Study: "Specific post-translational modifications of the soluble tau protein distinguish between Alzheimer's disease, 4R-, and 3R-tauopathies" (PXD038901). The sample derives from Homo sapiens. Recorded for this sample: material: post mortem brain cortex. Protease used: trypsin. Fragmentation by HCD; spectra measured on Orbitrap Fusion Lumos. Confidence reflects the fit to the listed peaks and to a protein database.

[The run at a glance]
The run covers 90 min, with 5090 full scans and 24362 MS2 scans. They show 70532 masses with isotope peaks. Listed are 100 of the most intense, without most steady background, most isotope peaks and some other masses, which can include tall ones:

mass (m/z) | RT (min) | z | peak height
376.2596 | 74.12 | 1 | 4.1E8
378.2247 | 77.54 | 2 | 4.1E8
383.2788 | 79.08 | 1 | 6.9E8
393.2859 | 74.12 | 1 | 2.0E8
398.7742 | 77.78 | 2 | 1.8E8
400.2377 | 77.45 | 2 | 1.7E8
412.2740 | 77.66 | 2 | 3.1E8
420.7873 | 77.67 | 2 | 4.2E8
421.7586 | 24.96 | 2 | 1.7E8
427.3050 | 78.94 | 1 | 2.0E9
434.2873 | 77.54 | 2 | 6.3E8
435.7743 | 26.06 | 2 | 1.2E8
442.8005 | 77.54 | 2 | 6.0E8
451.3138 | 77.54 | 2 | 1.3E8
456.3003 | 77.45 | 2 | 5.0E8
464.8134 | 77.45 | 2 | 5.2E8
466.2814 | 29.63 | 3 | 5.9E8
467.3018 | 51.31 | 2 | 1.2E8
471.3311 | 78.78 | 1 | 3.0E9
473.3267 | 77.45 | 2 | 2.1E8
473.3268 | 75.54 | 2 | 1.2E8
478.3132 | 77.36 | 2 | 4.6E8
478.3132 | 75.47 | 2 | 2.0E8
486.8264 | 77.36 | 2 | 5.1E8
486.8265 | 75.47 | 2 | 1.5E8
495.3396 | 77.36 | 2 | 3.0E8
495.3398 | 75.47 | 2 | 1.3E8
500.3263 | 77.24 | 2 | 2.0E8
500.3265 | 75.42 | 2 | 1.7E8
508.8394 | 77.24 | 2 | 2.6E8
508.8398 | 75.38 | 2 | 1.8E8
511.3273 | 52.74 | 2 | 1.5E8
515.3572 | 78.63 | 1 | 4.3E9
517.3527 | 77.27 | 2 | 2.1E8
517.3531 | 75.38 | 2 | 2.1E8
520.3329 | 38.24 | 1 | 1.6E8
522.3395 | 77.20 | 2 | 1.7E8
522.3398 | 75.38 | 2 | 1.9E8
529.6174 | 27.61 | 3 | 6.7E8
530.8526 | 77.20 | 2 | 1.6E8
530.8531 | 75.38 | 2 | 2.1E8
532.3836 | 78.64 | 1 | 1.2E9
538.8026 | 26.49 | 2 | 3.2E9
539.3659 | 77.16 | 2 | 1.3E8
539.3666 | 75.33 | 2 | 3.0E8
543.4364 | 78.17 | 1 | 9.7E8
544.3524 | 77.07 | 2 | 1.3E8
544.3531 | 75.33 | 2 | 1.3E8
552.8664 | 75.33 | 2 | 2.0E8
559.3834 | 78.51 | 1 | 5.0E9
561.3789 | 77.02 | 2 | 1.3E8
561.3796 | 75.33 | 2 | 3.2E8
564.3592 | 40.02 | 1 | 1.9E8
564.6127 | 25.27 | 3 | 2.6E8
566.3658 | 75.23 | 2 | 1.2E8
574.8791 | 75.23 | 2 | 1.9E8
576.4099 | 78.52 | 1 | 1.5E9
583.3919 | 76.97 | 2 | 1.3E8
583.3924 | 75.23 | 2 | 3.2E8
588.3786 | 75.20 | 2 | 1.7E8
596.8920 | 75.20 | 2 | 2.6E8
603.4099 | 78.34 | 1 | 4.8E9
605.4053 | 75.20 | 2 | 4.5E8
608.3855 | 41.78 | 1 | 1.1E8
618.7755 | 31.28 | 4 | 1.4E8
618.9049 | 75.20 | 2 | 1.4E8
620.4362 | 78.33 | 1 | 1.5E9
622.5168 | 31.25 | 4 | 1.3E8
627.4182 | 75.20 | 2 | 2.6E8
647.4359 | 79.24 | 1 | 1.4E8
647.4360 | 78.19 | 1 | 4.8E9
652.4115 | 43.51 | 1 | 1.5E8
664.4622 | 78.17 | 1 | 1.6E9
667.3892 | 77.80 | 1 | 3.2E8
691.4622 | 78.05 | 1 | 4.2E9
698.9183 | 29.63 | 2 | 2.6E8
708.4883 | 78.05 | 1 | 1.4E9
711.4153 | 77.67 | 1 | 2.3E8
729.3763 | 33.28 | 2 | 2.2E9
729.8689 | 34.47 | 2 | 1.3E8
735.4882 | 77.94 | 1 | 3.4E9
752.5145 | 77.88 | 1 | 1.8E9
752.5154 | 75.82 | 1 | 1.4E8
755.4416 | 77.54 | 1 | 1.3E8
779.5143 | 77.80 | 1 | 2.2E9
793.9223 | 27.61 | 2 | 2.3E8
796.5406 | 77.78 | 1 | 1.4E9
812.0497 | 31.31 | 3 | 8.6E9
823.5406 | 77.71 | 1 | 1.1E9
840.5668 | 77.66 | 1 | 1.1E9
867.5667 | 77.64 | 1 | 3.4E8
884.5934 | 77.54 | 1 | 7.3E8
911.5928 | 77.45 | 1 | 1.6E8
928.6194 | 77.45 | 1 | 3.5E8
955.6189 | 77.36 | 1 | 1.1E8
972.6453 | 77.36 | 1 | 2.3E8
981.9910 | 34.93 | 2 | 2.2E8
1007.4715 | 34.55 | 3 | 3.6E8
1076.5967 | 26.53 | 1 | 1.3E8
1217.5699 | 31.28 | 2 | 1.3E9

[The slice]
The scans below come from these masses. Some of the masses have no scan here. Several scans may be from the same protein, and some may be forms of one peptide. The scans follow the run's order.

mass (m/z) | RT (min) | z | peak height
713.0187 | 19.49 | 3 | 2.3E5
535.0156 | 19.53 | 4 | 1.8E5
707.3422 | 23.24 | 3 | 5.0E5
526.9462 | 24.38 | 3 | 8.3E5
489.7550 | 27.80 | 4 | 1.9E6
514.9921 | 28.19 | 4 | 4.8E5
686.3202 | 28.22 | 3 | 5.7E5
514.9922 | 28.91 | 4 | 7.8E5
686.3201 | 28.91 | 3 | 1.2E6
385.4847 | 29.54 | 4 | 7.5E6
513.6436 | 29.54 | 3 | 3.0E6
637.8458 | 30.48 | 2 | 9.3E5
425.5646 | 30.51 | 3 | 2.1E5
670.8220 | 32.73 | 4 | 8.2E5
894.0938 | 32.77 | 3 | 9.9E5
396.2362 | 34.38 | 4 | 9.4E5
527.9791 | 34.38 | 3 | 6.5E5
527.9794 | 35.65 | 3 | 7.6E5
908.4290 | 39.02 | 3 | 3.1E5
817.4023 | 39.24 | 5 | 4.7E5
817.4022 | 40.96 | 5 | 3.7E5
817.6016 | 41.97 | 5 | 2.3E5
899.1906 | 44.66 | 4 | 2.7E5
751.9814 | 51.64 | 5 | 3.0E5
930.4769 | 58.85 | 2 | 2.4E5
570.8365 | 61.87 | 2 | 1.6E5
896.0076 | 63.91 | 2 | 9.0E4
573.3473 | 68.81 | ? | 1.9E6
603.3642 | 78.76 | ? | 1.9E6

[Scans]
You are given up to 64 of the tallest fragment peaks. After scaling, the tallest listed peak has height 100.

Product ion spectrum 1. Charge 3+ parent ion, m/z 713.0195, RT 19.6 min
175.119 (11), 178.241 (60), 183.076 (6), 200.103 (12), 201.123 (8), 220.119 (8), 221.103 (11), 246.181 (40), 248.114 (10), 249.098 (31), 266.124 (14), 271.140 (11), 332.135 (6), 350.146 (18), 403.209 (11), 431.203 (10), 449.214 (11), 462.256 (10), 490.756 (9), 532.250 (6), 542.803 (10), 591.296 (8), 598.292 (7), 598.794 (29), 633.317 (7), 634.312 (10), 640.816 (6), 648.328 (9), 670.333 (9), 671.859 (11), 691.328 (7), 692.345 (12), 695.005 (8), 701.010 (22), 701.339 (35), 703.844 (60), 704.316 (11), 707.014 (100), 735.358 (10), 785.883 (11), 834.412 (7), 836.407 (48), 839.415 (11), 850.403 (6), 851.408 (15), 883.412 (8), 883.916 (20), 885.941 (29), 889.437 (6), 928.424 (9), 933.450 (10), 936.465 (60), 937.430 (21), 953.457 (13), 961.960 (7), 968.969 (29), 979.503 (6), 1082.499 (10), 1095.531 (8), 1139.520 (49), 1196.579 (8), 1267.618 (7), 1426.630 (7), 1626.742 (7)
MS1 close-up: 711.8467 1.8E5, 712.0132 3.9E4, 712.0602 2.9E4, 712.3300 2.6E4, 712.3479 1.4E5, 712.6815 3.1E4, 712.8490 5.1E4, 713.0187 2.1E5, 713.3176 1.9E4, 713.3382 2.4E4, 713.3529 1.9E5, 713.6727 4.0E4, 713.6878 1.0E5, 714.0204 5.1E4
Identified fragments:
201.123: internal TV
246.181: y2
248.114: b2-H2O
249.098: b2-NH3
266.124: b2
350.146: b3-NH3
449.214: b4-NH3
462.256: y4
490.756: b9-H2O++
591.296: y5
634.312: y11++
640.816: b12-H2O++
670.333: y18+++
692.345: y6
707.014: parent-H2O+++
735.358: y13++
785.883: y14++
836.407: y15++
839.415: y7
885.941: y16++
936.465: y17++
937.430: b17-H2O++
953.457: y8
1082.499: y9
1139.520: y10
1267.618: y11
Peptide: QHTVTTTTKGENFTETDVK 0.99
From: Major prion protein (PRNP, P04156)

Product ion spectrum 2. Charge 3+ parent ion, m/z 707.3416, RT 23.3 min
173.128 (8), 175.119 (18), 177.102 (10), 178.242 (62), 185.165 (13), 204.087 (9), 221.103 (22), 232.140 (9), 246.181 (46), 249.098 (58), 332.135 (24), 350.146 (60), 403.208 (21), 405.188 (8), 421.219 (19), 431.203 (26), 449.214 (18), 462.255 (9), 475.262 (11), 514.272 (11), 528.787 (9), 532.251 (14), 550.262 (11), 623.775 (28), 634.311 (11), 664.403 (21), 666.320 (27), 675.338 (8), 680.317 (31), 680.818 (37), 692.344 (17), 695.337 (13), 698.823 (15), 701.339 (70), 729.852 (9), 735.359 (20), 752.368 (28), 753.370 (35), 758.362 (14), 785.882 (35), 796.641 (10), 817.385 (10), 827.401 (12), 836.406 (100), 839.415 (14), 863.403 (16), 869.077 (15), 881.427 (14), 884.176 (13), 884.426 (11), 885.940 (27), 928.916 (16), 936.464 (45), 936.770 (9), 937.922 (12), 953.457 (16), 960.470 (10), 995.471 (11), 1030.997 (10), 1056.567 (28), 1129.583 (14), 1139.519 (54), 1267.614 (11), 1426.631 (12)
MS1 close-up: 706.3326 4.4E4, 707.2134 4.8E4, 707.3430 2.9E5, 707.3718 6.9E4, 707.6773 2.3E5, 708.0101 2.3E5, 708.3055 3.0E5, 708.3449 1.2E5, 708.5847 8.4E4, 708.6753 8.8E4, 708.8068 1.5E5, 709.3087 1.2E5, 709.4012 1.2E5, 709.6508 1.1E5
Against scan 1, this peptide measures about 17.03 Da lighter. The peaks in common include scan 1's y10, y11, y11++, y13++, y14++, y15++, y16++ and y17++. Moved by the same mass: scan 1's b2 to 249.098.
Identified fragments:
221.103: a2
246.181: y2
249.098: b2
332.135: b3-H2O
350.146: b3
421.219: a4
431.203: b4-H2O
449.214: b4
462.255: y4
532.251: b5-H2O
550.262: b5
634.311: y11++
692.344: y6
701.339: parent-H2O+++
735.359: y13++
785.882: y14++
827.401: y15-H2O++
836.406: y15++
839.415: y7
885.940: y16++
928.916: b17-H2O++
936.464: y17++
937.922: b17++
953.457: y8
1139.519: y10
1267.614: y11
Peptide: [Gln->pyro-Glu]-QHTVTTTTKGENFTETDVK 0.99
From: Major prion protein (PRNP, P04156)

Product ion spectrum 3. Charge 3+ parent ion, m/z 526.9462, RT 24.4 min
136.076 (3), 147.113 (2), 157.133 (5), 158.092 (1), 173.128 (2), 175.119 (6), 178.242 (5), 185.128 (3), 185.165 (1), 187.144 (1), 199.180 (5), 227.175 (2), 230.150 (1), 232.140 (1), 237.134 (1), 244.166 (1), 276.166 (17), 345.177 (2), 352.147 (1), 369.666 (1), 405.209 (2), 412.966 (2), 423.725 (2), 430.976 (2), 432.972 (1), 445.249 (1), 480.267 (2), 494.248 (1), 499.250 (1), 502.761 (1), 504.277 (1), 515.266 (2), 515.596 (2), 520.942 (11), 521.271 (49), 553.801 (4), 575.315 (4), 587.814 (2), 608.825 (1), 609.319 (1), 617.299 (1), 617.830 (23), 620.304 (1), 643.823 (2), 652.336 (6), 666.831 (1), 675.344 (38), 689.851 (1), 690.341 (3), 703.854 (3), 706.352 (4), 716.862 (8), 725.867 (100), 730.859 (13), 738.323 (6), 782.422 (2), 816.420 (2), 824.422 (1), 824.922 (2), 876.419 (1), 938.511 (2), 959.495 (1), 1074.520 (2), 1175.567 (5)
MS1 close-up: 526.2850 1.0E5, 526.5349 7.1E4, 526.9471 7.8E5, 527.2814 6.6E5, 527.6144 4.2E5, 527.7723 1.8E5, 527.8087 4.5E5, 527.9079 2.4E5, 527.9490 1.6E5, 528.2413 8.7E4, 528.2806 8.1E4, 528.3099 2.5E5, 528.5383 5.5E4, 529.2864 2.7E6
Identified fragments:
158.092: y1-NH3
175.119: y1
230.150: b2
276.166: y2
345.177: b3
405.209: y3
423.725: y7++
445.249: b7++
480.267: y8++
494.248: b8-NH3++
502.761: b8++
504.277: y4
520.942: parent-H2O+++
521.271: parent-NH3+++
553.801: y9++
575.315: y5
587.814: b10++
608.825: y10-H2O++
609.319: y10-NH3++
617.830: y10++
620.304: b5
643.823: b11-NH3++
652.336: b11++
666.831: y11-NH3++
675.344: y11++
690.341: y6
716.862: y12-H2O++
725.867: y12++
Peptide: KTDQFLRDAVETR 0.99
From: Ubiquinone biosynthesis protein COQ9, mitochondrial (COQ9, O75208)

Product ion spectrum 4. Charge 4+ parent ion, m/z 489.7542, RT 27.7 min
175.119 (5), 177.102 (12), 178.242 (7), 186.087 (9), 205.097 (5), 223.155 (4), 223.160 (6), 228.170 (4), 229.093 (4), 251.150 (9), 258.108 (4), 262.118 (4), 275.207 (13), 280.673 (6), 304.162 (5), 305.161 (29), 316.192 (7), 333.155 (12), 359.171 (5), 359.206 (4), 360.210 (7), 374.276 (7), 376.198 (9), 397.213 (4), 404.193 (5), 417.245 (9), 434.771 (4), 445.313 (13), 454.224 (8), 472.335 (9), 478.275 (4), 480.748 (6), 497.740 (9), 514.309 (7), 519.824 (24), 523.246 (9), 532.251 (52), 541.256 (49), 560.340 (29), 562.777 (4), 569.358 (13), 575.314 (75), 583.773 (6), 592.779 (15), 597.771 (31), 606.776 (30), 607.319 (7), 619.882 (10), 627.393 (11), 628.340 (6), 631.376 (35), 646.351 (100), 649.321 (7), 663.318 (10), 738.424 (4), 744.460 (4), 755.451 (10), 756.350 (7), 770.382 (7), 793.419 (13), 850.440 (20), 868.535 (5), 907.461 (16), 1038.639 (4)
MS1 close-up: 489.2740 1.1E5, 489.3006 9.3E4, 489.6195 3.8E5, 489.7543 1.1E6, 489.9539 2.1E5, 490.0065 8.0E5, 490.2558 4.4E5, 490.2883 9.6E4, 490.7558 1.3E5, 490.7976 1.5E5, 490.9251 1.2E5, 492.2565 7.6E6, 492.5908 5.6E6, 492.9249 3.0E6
Identified fragments:
223.155: a2
223.160: y4++
228.170: internal VK
251.150: b2
258.108: internal ADA
275.207: y2
280.673: y5++
304.162: b5++
316.192: y6++
374.276: y3
445.313: y4
454.224: b7++
478.275: b4
497.740: b8++
532.251: b9-H2O++
541.256: b9++
560.340: y5
597.771: b10-H2O++
606.776: b10++
607.319: b5
631.376: y6
663.318: b11++
744.460: y7
756.350: b13++
770.382: b6
Peptide: HLNLEYHSSMIADAVKK 0.99
From: Isocitrate dehydrogenase [NAD] subunit beta, mitochondrial (IDH3B, O43837)

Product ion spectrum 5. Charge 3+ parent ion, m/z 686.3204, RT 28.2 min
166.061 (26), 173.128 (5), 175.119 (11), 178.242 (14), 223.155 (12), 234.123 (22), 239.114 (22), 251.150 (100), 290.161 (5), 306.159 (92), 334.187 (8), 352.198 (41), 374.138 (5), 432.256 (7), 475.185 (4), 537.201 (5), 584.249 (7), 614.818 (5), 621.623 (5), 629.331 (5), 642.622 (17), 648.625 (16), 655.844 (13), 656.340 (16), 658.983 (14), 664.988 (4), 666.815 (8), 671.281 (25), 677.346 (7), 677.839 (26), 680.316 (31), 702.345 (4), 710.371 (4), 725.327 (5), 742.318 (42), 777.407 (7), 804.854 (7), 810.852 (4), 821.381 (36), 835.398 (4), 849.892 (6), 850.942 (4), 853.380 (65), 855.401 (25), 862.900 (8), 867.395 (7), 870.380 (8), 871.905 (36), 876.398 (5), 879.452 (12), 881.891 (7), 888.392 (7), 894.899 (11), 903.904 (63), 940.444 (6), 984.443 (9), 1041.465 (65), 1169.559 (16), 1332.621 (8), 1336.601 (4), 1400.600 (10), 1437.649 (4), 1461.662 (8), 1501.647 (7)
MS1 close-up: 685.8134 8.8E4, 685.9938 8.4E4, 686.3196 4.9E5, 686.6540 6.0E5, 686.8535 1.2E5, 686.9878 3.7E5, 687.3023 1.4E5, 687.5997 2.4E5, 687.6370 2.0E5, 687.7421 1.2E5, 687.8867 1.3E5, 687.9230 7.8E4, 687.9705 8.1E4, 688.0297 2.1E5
Identified fragments:
175.119: y1
223.155: a2
239.114: internal HT
251.150: b2
306.159: y2
334.187: b3-H2O
352.198: b3
374.138: internal PM[Oxidation]E
475.185: internal TPM[Oxidation]E
537.201: internal PM[Oxidation]EY
584.249: y4
648.625: y16+++
664.988: parent-CH4SO+++
666.815: y11++
671.281: y5
680.316: parent-H2O+++
725.327: b6
742.318: y6
804.854: y13++
821.381: y14-CH4SO++
853.380: y14++
855.401: y7
867.395: b15-H2O++
870.380: b7-H2O
871.905: y15-CH4SO++
876.398: b15++
888.392: b7
894.899: y15-H2O++
903.904: y15++
984.443: y8
1041.465: y9
1169.559: y10
1332.621: y11
1461.662: y12
Peptide: IHTPM[Oxidation]EYKGELASYDMR 0.99
From: Isocitrate dehydrogenase [NAD] subunit beta, mitochondrial (IDH3B, O43837)

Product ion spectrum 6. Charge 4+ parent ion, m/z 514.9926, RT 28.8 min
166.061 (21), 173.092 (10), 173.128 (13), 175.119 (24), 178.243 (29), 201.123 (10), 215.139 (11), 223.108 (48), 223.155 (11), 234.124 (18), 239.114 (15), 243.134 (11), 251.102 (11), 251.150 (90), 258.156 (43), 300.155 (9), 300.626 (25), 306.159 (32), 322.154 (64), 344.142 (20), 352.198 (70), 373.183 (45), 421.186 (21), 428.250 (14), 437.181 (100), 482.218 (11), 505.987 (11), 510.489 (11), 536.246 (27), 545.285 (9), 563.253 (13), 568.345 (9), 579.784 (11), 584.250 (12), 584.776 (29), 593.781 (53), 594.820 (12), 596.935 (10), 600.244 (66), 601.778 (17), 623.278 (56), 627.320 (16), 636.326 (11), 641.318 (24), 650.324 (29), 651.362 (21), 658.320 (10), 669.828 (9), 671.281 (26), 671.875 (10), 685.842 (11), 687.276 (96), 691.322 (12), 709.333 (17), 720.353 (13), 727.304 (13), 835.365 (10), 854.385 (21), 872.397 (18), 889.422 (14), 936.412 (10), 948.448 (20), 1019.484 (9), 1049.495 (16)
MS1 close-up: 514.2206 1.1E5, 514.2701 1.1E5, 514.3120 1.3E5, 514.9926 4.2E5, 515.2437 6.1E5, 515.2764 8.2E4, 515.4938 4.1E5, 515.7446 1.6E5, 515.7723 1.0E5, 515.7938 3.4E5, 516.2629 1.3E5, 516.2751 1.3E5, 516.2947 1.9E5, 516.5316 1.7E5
Same neutral mass as scan 5, in a different charge state. A modification may sit on another residue here, which would move the fragments between the two sites. Recurring here: that scan's b2, b3 and y1.
Identified fragments:
175.119: y1
215.139: internal EL-CO
223.108: internal SY-CO
223.155: a2
239.114: internal HT
243.134: internal EL
251.102: internal SY
251.150: b2
258.156: y2-CH4SO
300.155: internal GEL
300.626: y4++
322.154: y2
344.142: y5++
352.198: b3
373.183: y3-CH4SO
428.250: internal KGEL
437.181: y3
510.489: parent-H2O++++
536.246: y4-CH4SO
584.776: b10-H2O++
593.781: b10++
600.244: y4
623.278: y5-CH4SO
641.318: b11-H2O++
650.324: b11++
685.842: b12++
687.276: y5
691.322: b6-H2O
709.333: b6
720.353: b13-H2O++
854.385: b7-H2O
872.397: b7
Peptide: IHTPMEYKGELASYDM[Oxidation]R 0.99
From: Isocitrate dehydrogenase [NAD] subunit beta, mitochondrial (IDH3B, O43837)

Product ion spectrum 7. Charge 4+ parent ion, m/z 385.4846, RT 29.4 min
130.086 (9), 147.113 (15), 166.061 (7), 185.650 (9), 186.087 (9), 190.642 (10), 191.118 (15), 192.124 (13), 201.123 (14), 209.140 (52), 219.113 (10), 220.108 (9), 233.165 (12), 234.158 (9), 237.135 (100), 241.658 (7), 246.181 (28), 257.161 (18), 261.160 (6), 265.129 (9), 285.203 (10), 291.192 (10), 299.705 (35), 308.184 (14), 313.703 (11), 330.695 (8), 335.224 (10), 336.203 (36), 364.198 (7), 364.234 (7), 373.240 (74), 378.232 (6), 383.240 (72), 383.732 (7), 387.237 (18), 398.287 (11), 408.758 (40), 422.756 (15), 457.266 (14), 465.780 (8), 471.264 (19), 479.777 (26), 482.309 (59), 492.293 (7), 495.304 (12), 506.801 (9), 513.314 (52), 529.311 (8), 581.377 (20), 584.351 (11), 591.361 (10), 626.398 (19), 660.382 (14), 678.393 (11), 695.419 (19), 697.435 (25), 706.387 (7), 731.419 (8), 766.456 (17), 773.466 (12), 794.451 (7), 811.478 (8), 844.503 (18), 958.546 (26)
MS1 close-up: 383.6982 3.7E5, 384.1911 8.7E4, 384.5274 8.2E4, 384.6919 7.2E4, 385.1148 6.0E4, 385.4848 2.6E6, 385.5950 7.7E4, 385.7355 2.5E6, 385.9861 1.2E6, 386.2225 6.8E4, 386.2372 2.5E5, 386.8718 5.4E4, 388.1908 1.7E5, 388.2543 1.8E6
Identified fragments:
130.086: y1-NH3
147.113: y1
186.087: internal AN
190.642: b3-H2O++
191.118: internal FA-CO
192.124: y3++
209.140: internal VH-CO
219.113: internal FA
233.165: internal LF-CO
237.135: internal VH
241.658: y4++
246.181: y2
257.161: b4++
261.160: internal LF
285.203: b2
291.192: y5++
313.703: b5++
336.203: internal VVH
378.232: b6-H2O++
383.240: y3
383.732: y7++
387.237: b6++
398.287: b3
422.756: b7++
457.266: y8++
471.264: b8-NH3++
479.777: b8++
482.309: y4
495.304: b4-H2O
513.314: b4
529.311: b9++
581.377: y5
626.398: b5
678.393: y6-NH3
695.419: y6
766.456: y7
773.466: b6
844.503: b7
958.546: b8
Peptide: RKLDLFANVVHVK 0.99
From: Isocitrate dehydrogenase [NAD] subunit beta, mitochondrial (IDH3B, O43837)

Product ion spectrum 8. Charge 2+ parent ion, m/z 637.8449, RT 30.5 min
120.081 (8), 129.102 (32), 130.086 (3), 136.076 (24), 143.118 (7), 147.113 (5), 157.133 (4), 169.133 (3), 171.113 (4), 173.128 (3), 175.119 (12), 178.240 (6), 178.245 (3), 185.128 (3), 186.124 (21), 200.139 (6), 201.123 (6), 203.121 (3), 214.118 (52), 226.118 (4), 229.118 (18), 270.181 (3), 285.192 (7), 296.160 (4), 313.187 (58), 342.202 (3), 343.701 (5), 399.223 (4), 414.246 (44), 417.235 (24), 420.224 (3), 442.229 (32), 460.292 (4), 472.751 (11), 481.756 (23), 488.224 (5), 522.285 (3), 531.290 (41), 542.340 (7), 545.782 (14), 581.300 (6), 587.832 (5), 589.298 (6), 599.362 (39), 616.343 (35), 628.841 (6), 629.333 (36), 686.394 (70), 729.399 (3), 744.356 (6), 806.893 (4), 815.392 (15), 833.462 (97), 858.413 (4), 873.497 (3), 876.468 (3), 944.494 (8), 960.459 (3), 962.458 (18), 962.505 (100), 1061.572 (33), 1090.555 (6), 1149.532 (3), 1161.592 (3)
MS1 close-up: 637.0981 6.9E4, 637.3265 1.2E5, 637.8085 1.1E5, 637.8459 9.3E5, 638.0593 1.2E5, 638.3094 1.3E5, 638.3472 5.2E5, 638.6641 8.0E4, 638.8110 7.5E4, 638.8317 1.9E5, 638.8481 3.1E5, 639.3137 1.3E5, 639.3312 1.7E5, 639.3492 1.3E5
Identified fragments:
120.081: Imm-F
129.102: y1-H2O
130.086: y1-NH3
136.076: Imm-Y
147.113: y1
157.133: a2
185.128: b2
460.292: b4
545.782: y9++
581.300: y10++
628.841: parent-H2O++
629.333: parent-NH3++
744.356: y6
815.392: y7
962.458: y8
1090.555: y9
1161.592: y10
Peptide: IAKFAFDYATK 0.98
From: Isocitrate dehydrogenase [NAD] subunit beta, mitochondrial (IDH3B, O43837)

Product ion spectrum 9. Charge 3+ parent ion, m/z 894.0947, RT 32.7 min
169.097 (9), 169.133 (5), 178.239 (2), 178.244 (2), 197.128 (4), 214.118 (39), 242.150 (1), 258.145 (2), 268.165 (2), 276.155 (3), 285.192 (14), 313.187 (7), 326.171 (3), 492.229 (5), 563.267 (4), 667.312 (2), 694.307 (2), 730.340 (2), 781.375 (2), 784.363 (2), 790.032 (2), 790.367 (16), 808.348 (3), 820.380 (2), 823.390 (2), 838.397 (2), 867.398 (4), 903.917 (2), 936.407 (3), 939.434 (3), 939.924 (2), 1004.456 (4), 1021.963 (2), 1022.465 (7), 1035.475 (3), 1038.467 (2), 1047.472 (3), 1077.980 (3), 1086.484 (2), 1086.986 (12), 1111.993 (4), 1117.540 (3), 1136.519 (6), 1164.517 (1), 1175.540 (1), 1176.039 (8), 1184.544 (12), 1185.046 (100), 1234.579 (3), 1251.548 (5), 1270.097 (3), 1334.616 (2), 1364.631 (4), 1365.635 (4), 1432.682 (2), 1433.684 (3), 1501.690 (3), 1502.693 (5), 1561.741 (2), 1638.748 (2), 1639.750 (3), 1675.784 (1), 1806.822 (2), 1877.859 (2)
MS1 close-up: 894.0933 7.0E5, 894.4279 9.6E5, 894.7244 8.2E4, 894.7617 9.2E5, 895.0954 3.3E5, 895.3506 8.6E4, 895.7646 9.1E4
Identified fragments:
214.118: b3
242.150: internal AAV
258.145: y2-H2O
268.165: internal AVP
276.155: y2
285.192: a4
313.187: b4
326.171: internal PVE
492.229: y4
563.267: y5
694.307: y6
730.340: internal PVEFQE
808.348: y7
936.407: y8
939.924: y16-NH3++
1021.963: y17++
1035.475: y9
1077.980: y18-NH3++
1086.484: y18++
1164.517: y10
1175.540: y20-H2O++
1176.039: y20-NH3++
1184.544: y20++
1251.548: y11
1364.631: y12
1365.635: y12 isotope
1501.690: y13
1502.693: y13 isotope
1638.748: y14
1639.750: y14 isotope
Peptide: AAAVPVEFQEHHLSEVQNMASEEK 0.99
From: Isocitrate dehydrogenase [NAD] subunit beta, mitochondrial (IDH3B, O43837)

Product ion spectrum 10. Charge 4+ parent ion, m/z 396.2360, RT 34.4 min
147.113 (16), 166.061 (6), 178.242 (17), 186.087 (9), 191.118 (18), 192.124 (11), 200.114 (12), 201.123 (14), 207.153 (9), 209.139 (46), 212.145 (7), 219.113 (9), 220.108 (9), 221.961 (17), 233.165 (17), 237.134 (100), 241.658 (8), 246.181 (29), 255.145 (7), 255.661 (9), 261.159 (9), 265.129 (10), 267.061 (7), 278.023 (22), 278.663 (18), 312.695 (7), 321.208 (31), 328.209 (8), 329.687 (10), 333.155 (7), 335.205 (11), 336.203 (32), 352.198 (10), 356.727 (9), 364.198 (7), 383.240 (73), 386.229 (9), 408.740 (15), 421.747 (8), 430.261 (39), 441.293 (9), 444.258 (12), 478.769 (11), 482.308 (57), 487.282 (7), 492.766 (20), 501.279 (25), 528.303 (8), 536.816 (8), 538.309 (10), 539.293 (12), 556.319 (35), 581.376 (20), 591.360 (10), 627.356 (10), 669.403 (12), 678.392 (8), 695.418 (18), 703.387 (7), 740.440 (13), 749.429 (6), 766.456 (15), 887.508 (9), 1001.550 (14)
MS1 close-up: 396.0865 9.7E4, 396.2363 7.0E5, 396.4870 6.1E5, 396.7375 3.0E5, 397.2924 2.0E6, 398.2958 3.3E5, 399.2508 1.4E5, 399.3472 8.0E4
Compared with scan 7, this peptide measures about 43.01 Da heavier. Shared peaks include that scan's y2, y3, y3++, y4, y4++, y5, y6 and y7. Moved by the same mass, divided by the ion's charge: that scan's b2 to 328.209, b3 to 441.293, b4 to 556.319, b4++ to 278.663, b5 to 669.403.
Identified fragments:
147.113: y1
186.087: internal AN
191.118: internal FA-CO
192.124: y3++
200.114: b1
209.139: internal VH-CO
212.145: b3-H2O++
219.113: internal FA
233.165: internal LF-CO
237.134: internal VH
241.658: y4++
246.181: y2
261.159: internal LF
278.663: b4++
328.209: b2
333.155: internal FAN
335.205: b5++
336.203: internal VVH
383.240: y3
408.740: b6++
441.293: b3
444.258: b7++
482.308: y4
492.766: b8-NH3++
501.279: b8++
538.309: b4-H2O
539.293: b4-NH3
556.319: b4
581.376: y5
669.403: b5
678.392: y6-NH3
695.418: y6
749.429: y7-NH3
766.456: y7
887.508: b7
1001.550: b8
Peptide: [Carbamyl]-RKLDLFANVVHVK 0.85
From: Isocitrate dehydrogenase [NAD] subunit beta, mitochondrial (IDH3B, O43837)

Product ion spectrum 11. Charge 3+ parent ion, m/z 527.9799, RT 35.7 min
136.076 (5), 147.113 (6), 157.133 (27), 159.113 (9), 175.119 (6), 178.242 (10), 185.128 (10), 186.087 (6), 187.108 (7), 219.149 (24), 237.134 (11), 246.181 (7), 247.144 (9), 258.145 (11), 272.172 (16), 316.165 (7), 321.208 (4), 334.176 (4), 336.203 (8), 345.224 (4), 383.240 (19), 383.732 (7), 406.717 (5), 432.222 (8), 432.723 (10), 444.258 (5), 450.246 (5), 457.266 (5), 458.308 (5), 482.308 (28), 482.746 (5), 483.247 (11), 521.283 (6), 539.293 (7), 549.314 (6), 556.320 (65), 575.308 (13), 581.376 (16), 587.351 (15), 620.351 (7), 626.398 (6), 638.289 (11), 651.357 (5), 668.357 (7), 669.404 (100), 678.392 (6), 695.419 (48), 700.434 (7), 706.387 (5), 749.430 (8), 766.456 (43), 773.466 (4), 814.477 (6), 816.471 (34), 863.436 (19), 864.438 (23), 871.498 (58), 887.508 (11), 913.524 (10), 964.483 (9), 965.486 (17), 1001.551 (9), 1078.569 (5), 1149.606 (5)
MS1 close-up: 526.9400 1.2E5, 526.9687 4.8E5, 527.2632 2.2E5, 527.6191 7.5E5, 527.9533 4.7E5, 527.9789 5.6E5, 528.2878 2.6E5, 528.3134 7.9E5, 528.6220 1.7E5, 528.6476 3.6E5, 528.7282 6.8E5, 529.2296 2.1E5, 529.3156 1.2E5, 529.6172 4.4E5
Same neutral mass as scan 10, in a different charge state. A modification may sit on another residue here, which would move the fragments between the two sites. The peaks in common include scan 10's b8, y1, y2, y3, y4, y5, y6 and y7.
Identified fragments:
147.113: y1
186.087: internal AN
237.134: internal VH
246.181: y2
336.203: internal VVH
383.240: y3
383.732: y7++
432.222: internal FANV
444.258: b7++
450.246: internal NVVH
457.266: y8++
482.308: y4
539.293: b4-NH3
556.320: b4
581.376: y5
669.404: b5
678.392: y6-NH3
695.419: y6
749.430: y7-NH3
766.456: y7
816.471: b6
887.508: b7
913.524: y8
1001.551: b8
Peptide: RK[Carbamyl]LDLFANVVHVK 0.55; else [Carbamyl]-RKLDLFANVVHVK 0.30
From: Isocitrate dehydrogenase [NAD] subunit beta, mitochondrial (IDH3B, O43837)

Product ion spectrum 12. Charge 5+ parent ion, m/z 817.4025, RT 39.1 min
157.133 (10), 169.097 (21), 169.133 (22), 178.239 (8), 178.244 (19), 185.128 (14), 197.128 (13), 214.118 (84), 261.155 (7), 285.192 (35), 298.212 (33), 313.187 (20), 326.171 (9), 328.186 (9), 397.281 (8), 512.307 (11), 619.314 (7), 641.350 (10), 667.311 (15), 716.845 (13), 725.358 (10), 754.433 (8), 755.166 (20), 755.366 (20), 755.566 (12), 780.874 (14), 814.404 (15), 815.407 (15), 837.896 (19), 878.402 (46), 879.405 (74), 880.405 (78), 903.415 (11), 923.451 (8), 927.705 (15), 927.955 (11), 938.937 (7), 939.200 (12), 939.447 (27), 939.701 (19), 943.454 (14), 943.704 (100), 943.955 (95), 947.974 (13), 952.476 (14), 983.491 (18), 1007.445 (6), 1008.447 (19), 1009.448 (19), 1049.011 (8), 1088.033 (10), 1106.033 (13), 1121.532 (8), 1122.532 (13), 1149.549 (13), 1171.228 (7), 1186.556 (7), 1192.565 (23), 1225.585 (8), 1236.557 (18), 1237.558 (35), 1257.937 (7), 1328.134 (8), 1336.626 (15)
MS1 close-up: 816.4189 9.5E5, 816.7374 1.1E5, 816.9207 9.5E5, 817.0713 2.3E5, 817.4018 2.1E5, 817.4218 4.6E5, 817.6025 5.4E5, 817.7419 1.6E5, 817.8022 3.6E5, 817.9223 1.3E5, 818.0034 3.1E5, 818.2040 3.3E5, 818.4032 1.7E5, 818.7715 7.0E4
Identified fragments:
214.118: b3
261.155: y2
285.192: a4
313.187: b4
814.404: b15-H2O++
927.955: b17-H2O++
947.974: y16++
952.476: y8
983.491: y17++
1049.011: y18++
1106.033: y19++
Peptide: AAAVPVEFQEHHLSEVQNMASEEKLEQVLSSM[Oxidation]KENK 0.60
From: Isocitrate dehydrogenase [NAD] subunit beta, mitochondrial (IDH3B, O43837), if the peptide is right
Probably co-isolated: AILVDLEPGTM[Oxidation]DSVR (2+, m/z 816.42): b2 185.128, b3 298.212, b4 397.281, b5 512.307, b7 754.433, y8 878.402, y9 1007.445

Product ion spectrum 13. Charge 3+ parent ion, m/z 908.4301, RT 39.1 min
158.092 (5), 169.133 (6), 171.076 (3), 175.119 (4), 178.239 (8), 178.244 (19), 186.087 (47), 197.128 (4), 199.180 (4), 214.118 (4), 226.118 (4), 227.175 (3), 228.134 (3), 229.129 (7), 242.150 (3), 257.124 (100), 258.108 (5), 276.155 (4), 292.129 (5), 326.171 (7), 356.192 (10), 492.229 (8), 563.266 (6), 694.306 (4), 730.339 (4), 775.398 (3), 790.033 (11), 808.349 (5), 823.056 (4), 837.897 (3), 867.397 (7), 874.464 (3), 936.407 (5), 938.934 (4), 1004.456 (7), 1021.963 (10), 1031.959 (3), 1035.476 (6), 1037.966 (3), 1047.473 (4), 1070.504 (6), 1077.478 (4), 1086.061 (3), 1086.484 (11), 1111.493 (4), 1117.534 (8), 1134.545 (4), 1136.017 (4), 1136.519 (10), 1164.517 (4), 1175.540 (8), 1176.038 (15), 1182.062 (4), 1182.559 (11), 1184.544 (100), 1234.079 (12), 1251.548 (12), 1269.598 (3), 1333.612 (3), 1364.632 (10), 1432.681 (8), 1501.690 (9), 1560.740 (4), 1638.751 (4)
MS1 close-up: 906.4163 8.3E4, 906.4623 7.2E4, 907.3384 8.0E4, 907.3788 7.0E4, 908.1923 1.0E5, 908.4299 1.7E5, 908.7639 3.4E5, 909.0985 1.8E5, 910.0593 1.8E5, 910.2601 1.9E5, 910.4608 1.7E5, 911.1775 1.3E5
Compared with scan 9, the neutral mass is about 43.01 Da heavier. The peaks in common include scan 9's y10, y11, y12, y13, y14, y17++, y18++ and y20++. Moved by the same mass: that scan's b3 to 257.124, b4 to 356.192.
Identified fragments:
158.092: a2
169.133: internal VP-CO
186.087: b2
197.128: internal VP
228.134: internal VQ
229.129: a3
242.150: internal AAV
257.124: b3
258.108: internal QE
276.155: y2
326.171: internal PVE
356.192: b4
492.229: y4
563.266: y5
694.306: y6
730.339: internal PVEFQE
808.349: y7
823.056: y21+++
936.407: y8
1021.963: y17++
1035.476: y9
1077.478: y18-H2O++
1086.484: y18++
1136.017: y19++
1136.519: y19++ isotope
1164.517: y10
1175.540: y20-H2O++
1176.038: y20-NH3++
1184.544: y20++
1234.079: y21++
1251.548: y11
1269.598: y22++
1364.632: y12
1501.690: y13
1638.751: y14
Peptide: [Carbamyl]-AAAVPVEFQEHHLSEVQNMASEEK 0.85
From: Isocitrate dehydrogenase [NAD] subunit beta, mitochondrial (IDH3B, O43837)

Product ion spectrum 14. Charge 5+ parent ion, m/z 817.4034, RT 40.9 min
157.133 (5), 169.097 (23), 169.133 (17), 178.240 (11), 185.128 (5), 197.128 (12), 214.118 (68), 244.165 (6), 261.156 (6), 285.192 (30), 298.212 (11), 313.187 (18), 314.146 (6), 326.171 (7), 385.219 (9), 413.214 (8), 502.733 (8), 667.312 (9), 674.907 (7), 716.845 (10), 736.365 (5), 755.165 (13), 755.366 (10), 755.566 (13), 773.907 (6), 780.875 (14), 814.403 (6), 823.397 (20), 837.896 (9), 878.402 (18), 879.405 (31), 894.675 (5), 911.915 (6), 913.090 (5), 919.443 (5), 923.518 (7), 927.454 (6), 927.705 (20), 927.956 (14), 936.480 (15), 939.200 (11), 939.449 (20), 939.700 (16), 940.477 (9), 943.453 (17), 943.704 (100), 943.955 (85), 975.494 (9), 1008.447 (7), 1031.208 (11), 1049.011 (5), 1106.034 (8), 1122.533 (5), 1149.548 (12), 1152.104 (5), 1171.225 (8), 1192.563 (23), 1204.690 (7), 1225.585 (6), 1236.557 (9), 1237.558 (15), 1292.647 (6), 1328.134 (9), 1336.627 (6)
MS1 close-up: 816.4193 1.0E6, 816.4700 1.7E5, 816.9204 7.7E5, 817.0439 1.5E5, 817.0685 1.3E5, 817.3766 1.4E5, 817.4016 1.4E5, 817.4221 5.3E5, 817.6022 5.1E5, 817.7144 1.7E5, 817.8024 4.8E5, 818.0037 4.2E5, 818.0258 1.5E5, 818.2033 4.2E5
Identified fragments:
214.118: b3
261.156: y2
285.192: a4
313.187: b4
326.171: internal PVE
736.365: y6
814.403: b15-H2O++
823.397: y7
927.956: b17-H2O++
936.480: y8
975.494: y17++
1049.011: y18++
1106.034: y19++
1292.647: y11
Peptide: AAAVPVEFQEHHLSEVQNM[Oxidation]ASEEKLEQVLSSMKENK 0.90
From: Isocitrate dehydrogenase [NAD] subunit beta, mitochondrial (IDH3B, O43837)

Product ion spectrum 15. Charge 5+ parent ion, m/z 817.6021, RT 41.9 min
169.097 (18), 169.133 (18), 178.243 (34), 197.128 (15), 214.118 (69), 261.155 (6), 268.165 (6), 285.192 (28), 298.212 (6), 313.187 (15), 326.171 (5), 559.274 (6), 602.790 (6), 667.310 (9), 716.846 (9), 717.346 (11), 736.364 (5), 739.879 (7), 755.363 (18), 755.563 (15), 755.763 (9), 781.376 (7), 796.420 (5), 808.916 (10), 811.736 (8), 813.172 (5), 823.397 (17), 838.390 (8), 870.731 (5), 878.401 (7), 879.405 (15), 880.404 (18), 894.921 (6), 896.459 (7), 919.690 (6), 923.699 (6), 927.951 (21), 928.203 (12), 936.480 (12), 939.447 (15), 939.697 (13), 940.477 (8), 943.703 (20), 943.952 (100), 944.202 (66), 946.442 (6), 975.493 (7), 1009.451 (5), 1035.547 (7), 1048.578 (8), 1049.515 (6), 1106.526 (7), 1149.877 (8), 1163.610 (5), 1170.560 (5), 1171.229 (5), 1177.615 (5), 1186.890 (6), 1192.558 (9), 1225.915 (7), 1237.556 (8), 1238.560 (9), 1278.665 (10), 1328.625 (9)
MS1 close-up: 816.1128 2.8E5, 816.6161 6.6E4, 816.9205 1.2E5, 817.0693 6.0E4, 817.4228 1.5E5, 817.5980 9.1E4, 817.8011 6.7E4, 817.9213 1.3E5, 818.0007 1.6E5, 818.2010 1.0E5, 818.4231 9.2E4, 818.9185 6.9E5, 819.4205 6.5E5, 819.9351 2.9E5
Identified fragments:
214.118: b3
261.155: y2
268.165: internal AVP
285.192: a4
313.187: b4
326.171: internal PVE
736.364: y6
823.397: y7
896.459: y15++
927.951: b17-H2O++
936.480: y8
975.493: y17++
1035.547: y9
1163.610: y10
Peptide: AAAVPVEFQEHHLSEVQNM[Oxidation]ASEEKLEQVLSSMKENK via the M+1 peak 0.75; else AAAVPVEFQEHHLSEVQN[Deamidated]M[Oxidation]ASEEKLEQVLSSMKENK 0.15
From: Isocitrate dehydrogenase [NAD] subunit beta, mitochondrial (IDH3B, O43837)

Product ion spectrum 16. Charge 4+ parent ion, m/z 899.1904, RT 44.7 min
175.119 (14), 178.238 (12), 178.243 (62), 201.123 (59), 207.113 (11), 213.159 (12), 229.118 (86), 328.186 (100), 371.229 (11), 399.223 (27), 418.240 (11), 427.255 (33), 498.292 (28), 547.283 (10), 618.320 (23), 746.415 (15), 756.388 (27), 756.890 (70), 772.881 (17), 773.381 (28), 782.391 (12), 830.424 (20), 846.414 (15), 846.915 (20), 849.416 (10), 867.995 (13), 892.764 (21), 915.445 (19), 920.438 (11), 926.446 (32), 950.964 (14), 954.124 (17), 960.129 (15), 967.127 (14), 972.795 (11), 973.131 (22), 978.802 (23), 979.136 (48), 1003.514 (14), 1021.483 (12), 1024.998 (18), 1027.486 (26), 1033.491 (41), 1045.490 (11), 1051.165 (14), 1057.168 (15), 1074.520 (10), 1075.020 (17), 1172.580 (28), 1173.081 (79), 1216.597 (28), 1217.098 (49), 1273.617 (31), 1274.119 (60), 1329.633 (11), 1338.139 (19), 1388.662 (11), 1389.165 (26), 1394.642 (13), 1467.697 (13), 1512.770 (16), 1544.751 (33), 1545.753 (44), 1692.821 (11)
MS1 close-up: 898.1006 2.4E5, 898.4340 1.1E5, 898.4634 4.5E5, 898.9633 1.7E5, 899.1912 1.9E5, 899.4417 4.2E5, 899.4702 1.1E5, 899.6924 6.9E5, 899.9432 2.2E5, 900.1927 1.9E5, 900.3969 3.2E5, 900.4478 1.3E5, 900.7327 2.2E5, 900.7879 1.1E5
Identified fragments:
175.119: y1
201.123: a2
229.118: b2
328.186: b3
418.240: y4
427.255: b4
498.292: b5
547.283: y5
618.320: y6
746.415: y7
772.881: y14++
773.381: y14++ isotope
846.414: y15++
846.915: y15++ isotope
1003.514: y9
1074.520: y19++
1075.020: y19++ isotope
1172.580: y21++
1329.633: b13-H2O
1544.751: y14
1545.753: y14 isotope
Peptide: DLVVAYGTTENSPVTFAHFPEDTVEQKAESVGR 0.90
From: Medium-chain acyl-CoA ligase ACSF2, mitochondrial (ACSF2, Q96CM8)

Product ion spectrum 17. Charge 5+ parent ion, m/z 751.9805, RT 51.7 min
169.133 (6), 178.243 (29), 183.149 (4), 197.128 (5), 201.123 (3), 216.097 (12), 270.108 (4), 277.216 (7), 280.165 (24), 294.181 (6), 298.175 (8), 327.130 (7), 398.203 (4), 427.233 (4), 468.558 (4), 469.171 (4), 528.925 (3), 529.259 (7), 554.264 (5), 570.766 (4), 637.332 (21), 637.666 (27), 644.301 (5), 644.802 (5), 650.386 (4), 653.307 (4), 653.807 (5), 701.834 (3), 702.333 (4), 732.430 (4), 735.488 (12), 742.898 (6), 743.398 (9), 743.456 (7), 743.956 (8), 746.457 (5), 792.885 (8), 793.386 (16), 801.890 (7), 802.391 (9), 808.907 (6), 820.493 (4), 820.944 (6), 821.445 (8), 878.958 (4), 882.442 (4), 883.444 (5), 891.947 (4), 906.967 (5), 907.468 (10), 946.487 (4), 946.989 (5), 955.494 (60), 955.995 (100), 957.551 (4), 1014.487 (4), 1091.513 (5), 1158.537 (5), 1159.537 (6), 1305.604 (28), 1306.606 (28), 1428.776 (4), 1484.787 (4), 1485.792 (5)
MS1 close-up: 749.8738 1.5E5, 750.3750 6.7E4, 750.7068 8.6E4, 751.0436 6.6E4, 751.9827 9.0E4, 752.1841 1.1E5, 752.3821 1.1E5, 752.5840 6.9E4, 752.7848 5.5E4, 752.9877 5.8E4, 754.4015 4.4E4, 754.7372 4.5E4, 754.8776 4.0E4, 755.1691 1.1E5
Identified fragments:
197.128: y3++
216.097: b2
270.108: b3-NH3
280.165: internal PVT-H2O
294.181: y2
298.175: internal PVT
327.130: internal PGDG
570.766: b11-H2O++
637.332: y18+++
637.666: y18+++ isotope
644.301: b12-H2O++
644.802: b12-H2O++ isotope
650.386: y5
653.307: b12++
653.807: b12++ isotope
701.834: b13++
702.333: b13++ isotope
732.430: y6-NH3
742.898: y13++
743.398: y13++ isotope
792.885: b15-H2O++
801.890: b15++
802.391: b15++ isotope
820.493: y7
820.944: y15++
821.445: y15++ isotope
906.967: y17++
907.468: y17++ isotope
946.487: y18-H2O++
946.989: y18-NH3++
955.494: y18++
955.995: y18++ isotope
957.551: y8
1014.487: b9
1158.537: b11
1159.537: b11 isotope
1305.604: b12
1306.606: b12 isotope
1484.787: y13
1485.792: y13 isotope
Peptide: SQAEDVRVEGSFPVTMLPGDGVGPELMHAVKEVFK 0.90
From: Isocitrate dehydrogenase [NAD] subunit beta, mitochondrial (IDH3B, O43837)

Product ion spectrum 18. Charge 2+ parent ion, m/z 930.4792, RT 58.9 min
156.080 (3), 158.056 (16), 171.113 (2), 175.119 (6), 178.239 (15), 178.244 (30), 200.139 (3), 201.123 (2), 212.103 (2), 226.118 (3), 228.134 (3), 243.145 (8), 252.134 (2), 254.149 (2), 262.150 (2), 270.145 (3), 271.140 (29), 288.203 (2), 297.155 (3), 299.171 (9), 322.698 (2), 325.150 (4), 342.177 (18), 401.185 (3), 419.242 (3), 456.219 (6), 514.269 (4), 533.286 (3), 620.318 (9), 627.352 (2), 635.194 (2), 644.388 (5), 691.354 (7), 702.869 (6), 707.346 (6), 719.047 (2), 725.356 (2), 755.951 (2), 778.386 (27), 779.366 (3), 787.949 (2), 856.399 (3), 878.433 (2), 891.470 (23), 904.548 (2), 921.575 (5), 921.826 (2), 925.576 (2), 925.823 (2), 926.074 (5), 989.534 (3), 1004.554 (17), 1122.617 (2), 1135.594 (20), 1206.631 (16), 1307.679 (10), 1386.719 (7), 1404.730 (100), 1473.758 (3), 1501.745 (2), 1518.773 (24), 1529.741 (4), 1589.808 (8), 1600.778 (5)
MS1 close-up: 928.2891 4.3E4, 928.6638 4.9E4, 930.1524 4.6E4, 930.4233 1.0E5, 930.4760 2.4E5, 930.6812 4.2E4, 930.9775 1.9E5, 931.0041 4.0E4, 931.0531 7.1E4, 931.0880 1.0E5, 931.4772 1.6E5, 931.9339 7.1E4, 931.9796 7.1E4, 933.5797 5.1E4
Identified fragments:
158.056: b1
175.119: y1
201.123: internal LS
212.103: internal NP
243.145: a2
252.134: internal PTA-H2O
270.145: internal PTA
271.140: b2
288.203: y2
299.171: internal IAN
325.150: b3-NH3
342.177: b3
401.185: internal PTAM
419.242: y3
456.219: b4
514.269: internal PTAML
533.286: y4
620.318: y5
627.352: internal PTAMLL
691.354: y6
702.869: y13++
707.346: b7-H2O
725.356: b7
778.386: y7
856.399: b8
891.470: y8
1004.554: y9
1135.594: y10
1206.631: y11
1307.679: y12
1386.719: y13-H2O
1404.730: y13
1501.745: y14-NH3
1518.773: y14
1589.808: y15
Peptide: [Carbamyl]-NIANPTAMLLSASNMLR 0.90
From: Isocitrate dehydrogenase [NAD] subunit beta, mitochondrial (IDH3B, O43837)

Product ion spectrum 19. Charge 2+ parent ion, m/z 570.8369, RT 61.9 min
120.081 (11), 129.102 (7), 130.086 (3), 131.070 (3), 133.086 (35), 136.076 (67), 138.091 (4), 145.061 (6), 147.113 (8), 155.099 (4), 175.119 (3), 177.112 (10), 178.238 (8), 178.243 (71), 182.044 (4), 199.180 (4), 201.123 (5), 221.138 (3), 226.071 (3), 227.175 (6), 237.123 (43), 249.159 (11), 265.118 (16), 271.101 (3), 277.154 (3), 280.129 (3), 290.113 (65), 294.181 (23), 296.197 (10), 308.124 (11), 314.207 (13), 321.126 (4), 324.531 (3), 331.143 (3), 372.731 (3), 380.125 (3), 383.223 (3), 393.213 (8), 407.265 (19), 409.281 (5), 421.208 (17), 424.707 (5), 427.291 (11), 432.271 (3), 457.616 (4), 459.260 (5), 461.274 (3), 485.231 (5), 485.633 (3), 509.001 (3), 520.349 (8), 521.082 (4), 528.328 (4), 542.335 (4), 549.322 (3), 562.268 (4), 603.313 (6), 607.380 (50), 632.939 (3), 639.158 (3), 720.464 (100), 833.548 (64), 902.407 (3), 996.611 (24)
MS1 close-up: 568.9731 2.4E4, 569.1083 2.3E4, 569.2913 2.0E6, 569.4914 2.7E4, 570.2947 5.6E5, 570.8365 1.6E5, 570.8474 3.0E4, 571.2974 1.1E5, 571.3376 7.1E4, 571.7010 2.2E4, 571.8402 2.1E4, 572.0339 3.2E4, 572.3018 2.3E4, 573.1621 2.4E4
Identified fragments:
120.081: Imm-F
129.102: y1-H2O
130.086: y1-NH3
136.076: Imm-Y
145.061: b1
147.113: y1
199.180: internal II-CO
201.123: internal IS
227.175: internal II
277.154: y2-NH3
280.129: a2
290.113: b2-H2O
294.181: y2
296.197: internal IIS-H2O
308.124: b2
314.207: internal IIS
393.213: a3
407.265: y3
421.208: b3
427.291: internal IISI
461.274: internal SILF
520.349: y4
603.313: b5-H2O
607.380: y5
720.464: y6
833.548: y7
996.611: y8
Peptide: [Carbamyl]-TYIISILFK 0.45; else [Carbamyl]-TYLLSLIFK 0.45
From: Gap junction alpha-1 protein (GJA1, P17302) (or a close relative)

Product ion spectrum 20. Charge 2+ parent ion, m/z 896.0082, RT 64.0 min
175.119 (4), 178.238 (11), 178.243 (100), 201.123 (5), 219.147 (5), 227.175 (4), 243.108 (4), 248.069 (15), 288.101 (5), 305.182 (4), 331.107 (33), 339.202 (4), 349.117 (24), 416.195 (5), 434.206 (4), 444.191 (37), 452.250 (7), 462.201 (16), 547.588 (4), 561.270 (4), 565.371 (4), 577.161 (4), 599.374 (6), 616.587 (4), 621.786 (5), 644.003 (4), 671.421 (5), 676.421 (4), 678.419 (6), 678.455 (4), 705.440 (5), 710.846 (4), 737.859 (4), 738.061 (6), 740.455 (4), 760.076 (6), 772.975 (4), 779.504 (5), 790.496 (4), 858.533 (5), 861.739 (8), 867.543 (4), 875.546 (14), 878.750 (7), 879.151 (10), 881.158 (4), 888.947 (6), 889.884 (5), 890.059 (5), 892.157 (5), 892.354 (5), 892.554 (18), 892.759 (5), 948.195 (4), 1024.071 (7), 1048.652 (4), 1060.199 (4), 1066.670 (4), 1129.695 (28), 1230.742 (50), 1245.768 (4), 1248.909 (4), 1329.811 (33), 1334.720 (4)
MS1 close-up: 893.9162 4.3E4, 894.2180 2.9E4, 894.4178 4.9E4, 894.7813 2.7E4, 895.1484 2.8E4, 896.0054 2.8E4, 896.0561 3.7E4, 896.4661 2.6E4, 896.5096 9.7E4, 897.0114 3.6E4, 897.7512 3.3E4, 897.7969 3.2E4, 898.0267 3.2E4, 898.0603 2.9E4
Identified fragments:
201.123: internal VT
227.175: internal LL
248.069: b2
305.182: y3
331.107: b3-H2O
339.202: internal PLQ
349.117: b3
434.206: a4
444.191: b4-H2O
452.250: y4
462.201: b4
561.270: b5
565.371: internal PLQLL
678.419: y6
678.455: internal PLQLLL
1129.695: y10
1230.742: y11
1329.811: y12
Peptide: [Carbamyl]-GM[Oxidation]TLVTPLQLLLFASK 0.90
From: ATP-dependent RNA helicase A (DHX9, Q08211)

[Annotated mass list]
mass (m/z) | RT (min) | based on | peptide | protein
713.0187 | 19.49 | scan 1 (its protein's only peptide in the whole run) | QHTVTTTTKGENFTETDVK | PRNP (rests on one peptide)
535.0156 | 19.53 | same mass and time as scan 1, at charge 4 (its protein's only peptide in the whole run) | QHTVTTTTKGENFTETDVK | PRNP (rests on one peptide)
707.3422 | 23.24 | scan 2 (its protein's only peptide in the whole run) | [Gln->pyro-Glu]-QHTVTTTTKGENFTETDVK | PRNP (rests on one peptide)
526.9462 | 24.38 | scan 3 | KTDQFLRDAVETR | COQ9
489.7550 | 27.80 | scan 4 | HLNLEYHSSMIADAVKK | IDH3B
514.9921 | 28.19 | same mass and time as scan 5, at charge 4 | IHTPM[Oxidation]EYKGELASYDMR | IDH3B
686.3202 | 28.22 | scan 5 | IHTPM[Oxidation]EYKGELASYDMR | IDH3B
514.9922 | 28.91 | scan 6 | IHTPMEYKGELASYDM[Oxidation]R | IDH3B
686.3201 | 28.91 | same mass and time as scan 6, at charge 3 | IHTPMEYKGELASYDM[Oxidation]R | IDH3B
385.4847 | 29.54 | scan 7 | RKLDLFANVVHVK | IDH3B
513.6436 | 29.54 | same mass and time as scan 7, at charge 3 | RKLDLFANVVHVK | IDH3B
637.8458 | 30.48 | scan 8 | IAKFAFDYATK | IDH3B
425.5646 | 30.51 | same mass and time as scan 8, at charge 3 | IAKFAFDYATK | IDH3B
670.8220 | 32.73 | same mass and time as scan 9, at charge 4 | AAAVPVEFQEHHLSEVQNMASEEK | IDH3B
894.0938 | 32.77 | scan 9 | AAAVPVEFQEHHLSEVQNMASEEK | IDH3B
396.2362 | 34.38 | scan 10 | [Carbamyl]-RKLDLFANVVHVK | IDH3B
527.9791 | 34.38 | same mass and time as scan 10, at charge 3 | [Carbamyl]-RKLDLFANVVHVK | IDH3B
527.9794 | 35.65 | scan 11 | RK[Carbamyl]LDLFANVVHVK (site uncertain) | IDH3B
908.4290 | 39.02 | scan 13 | [Carbamyl]-AAAVPVEFQEHHLSEVQNMASEEK | IDH3B
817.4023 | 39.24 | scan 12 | AAAVPVEFQEHHLSEVQNMASEEKLEQVLSSM[Oxidation]KENK (uncertain) | IDH3B, if the peptide is right
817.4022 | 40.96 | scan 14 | AAAVPVEFQEHHLSEVQNM[Oxidation]ASEEKLEQVLSSMKENK | IDH3B
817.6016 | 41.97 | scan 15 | AAAVPVEFQEHHLSEVQNM[Oxidation]ASEEKLEQVLSSMKENK via the M+1 peak (uncertain) | IDH3B
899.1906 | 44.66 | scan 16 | DLVVAYGTTENSPVTFAHFPEDTVEQKAESVGR | ACSF2
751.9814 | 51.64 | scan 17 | SQAEDVRVEGSFPVTMLPGDGVGPELMHAVKEVFK | IDH3B
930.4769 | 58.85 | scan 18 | [Carbamyl]-NIANPTAMLLSASNMLR | IDH3B
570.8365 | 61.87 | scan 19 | [Carbamyl]-TYIISILFK (I or L uncertain) | GJA1 (or a close relative)
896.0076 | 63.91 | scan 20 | [Carbamyl]-GM[Oxidation]TLVTPLQLLLFASK | DHX9
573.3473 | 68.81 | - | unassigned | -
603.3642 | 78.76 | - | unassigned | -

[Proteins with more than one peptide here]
- Scans 4, 5, 6, 7, 8, 9, 10, 11, 13, 14, 15, 17 and 18: 8 peptides of Isocitrate dehydrogenase [NAD] subunit beta, mitochondrial (IDH3B, O43837). These scans cover residues 38-108, 115-131, 134-146, 197-207 and 318-351 of its 385 residues. Scan 12 may belong here too.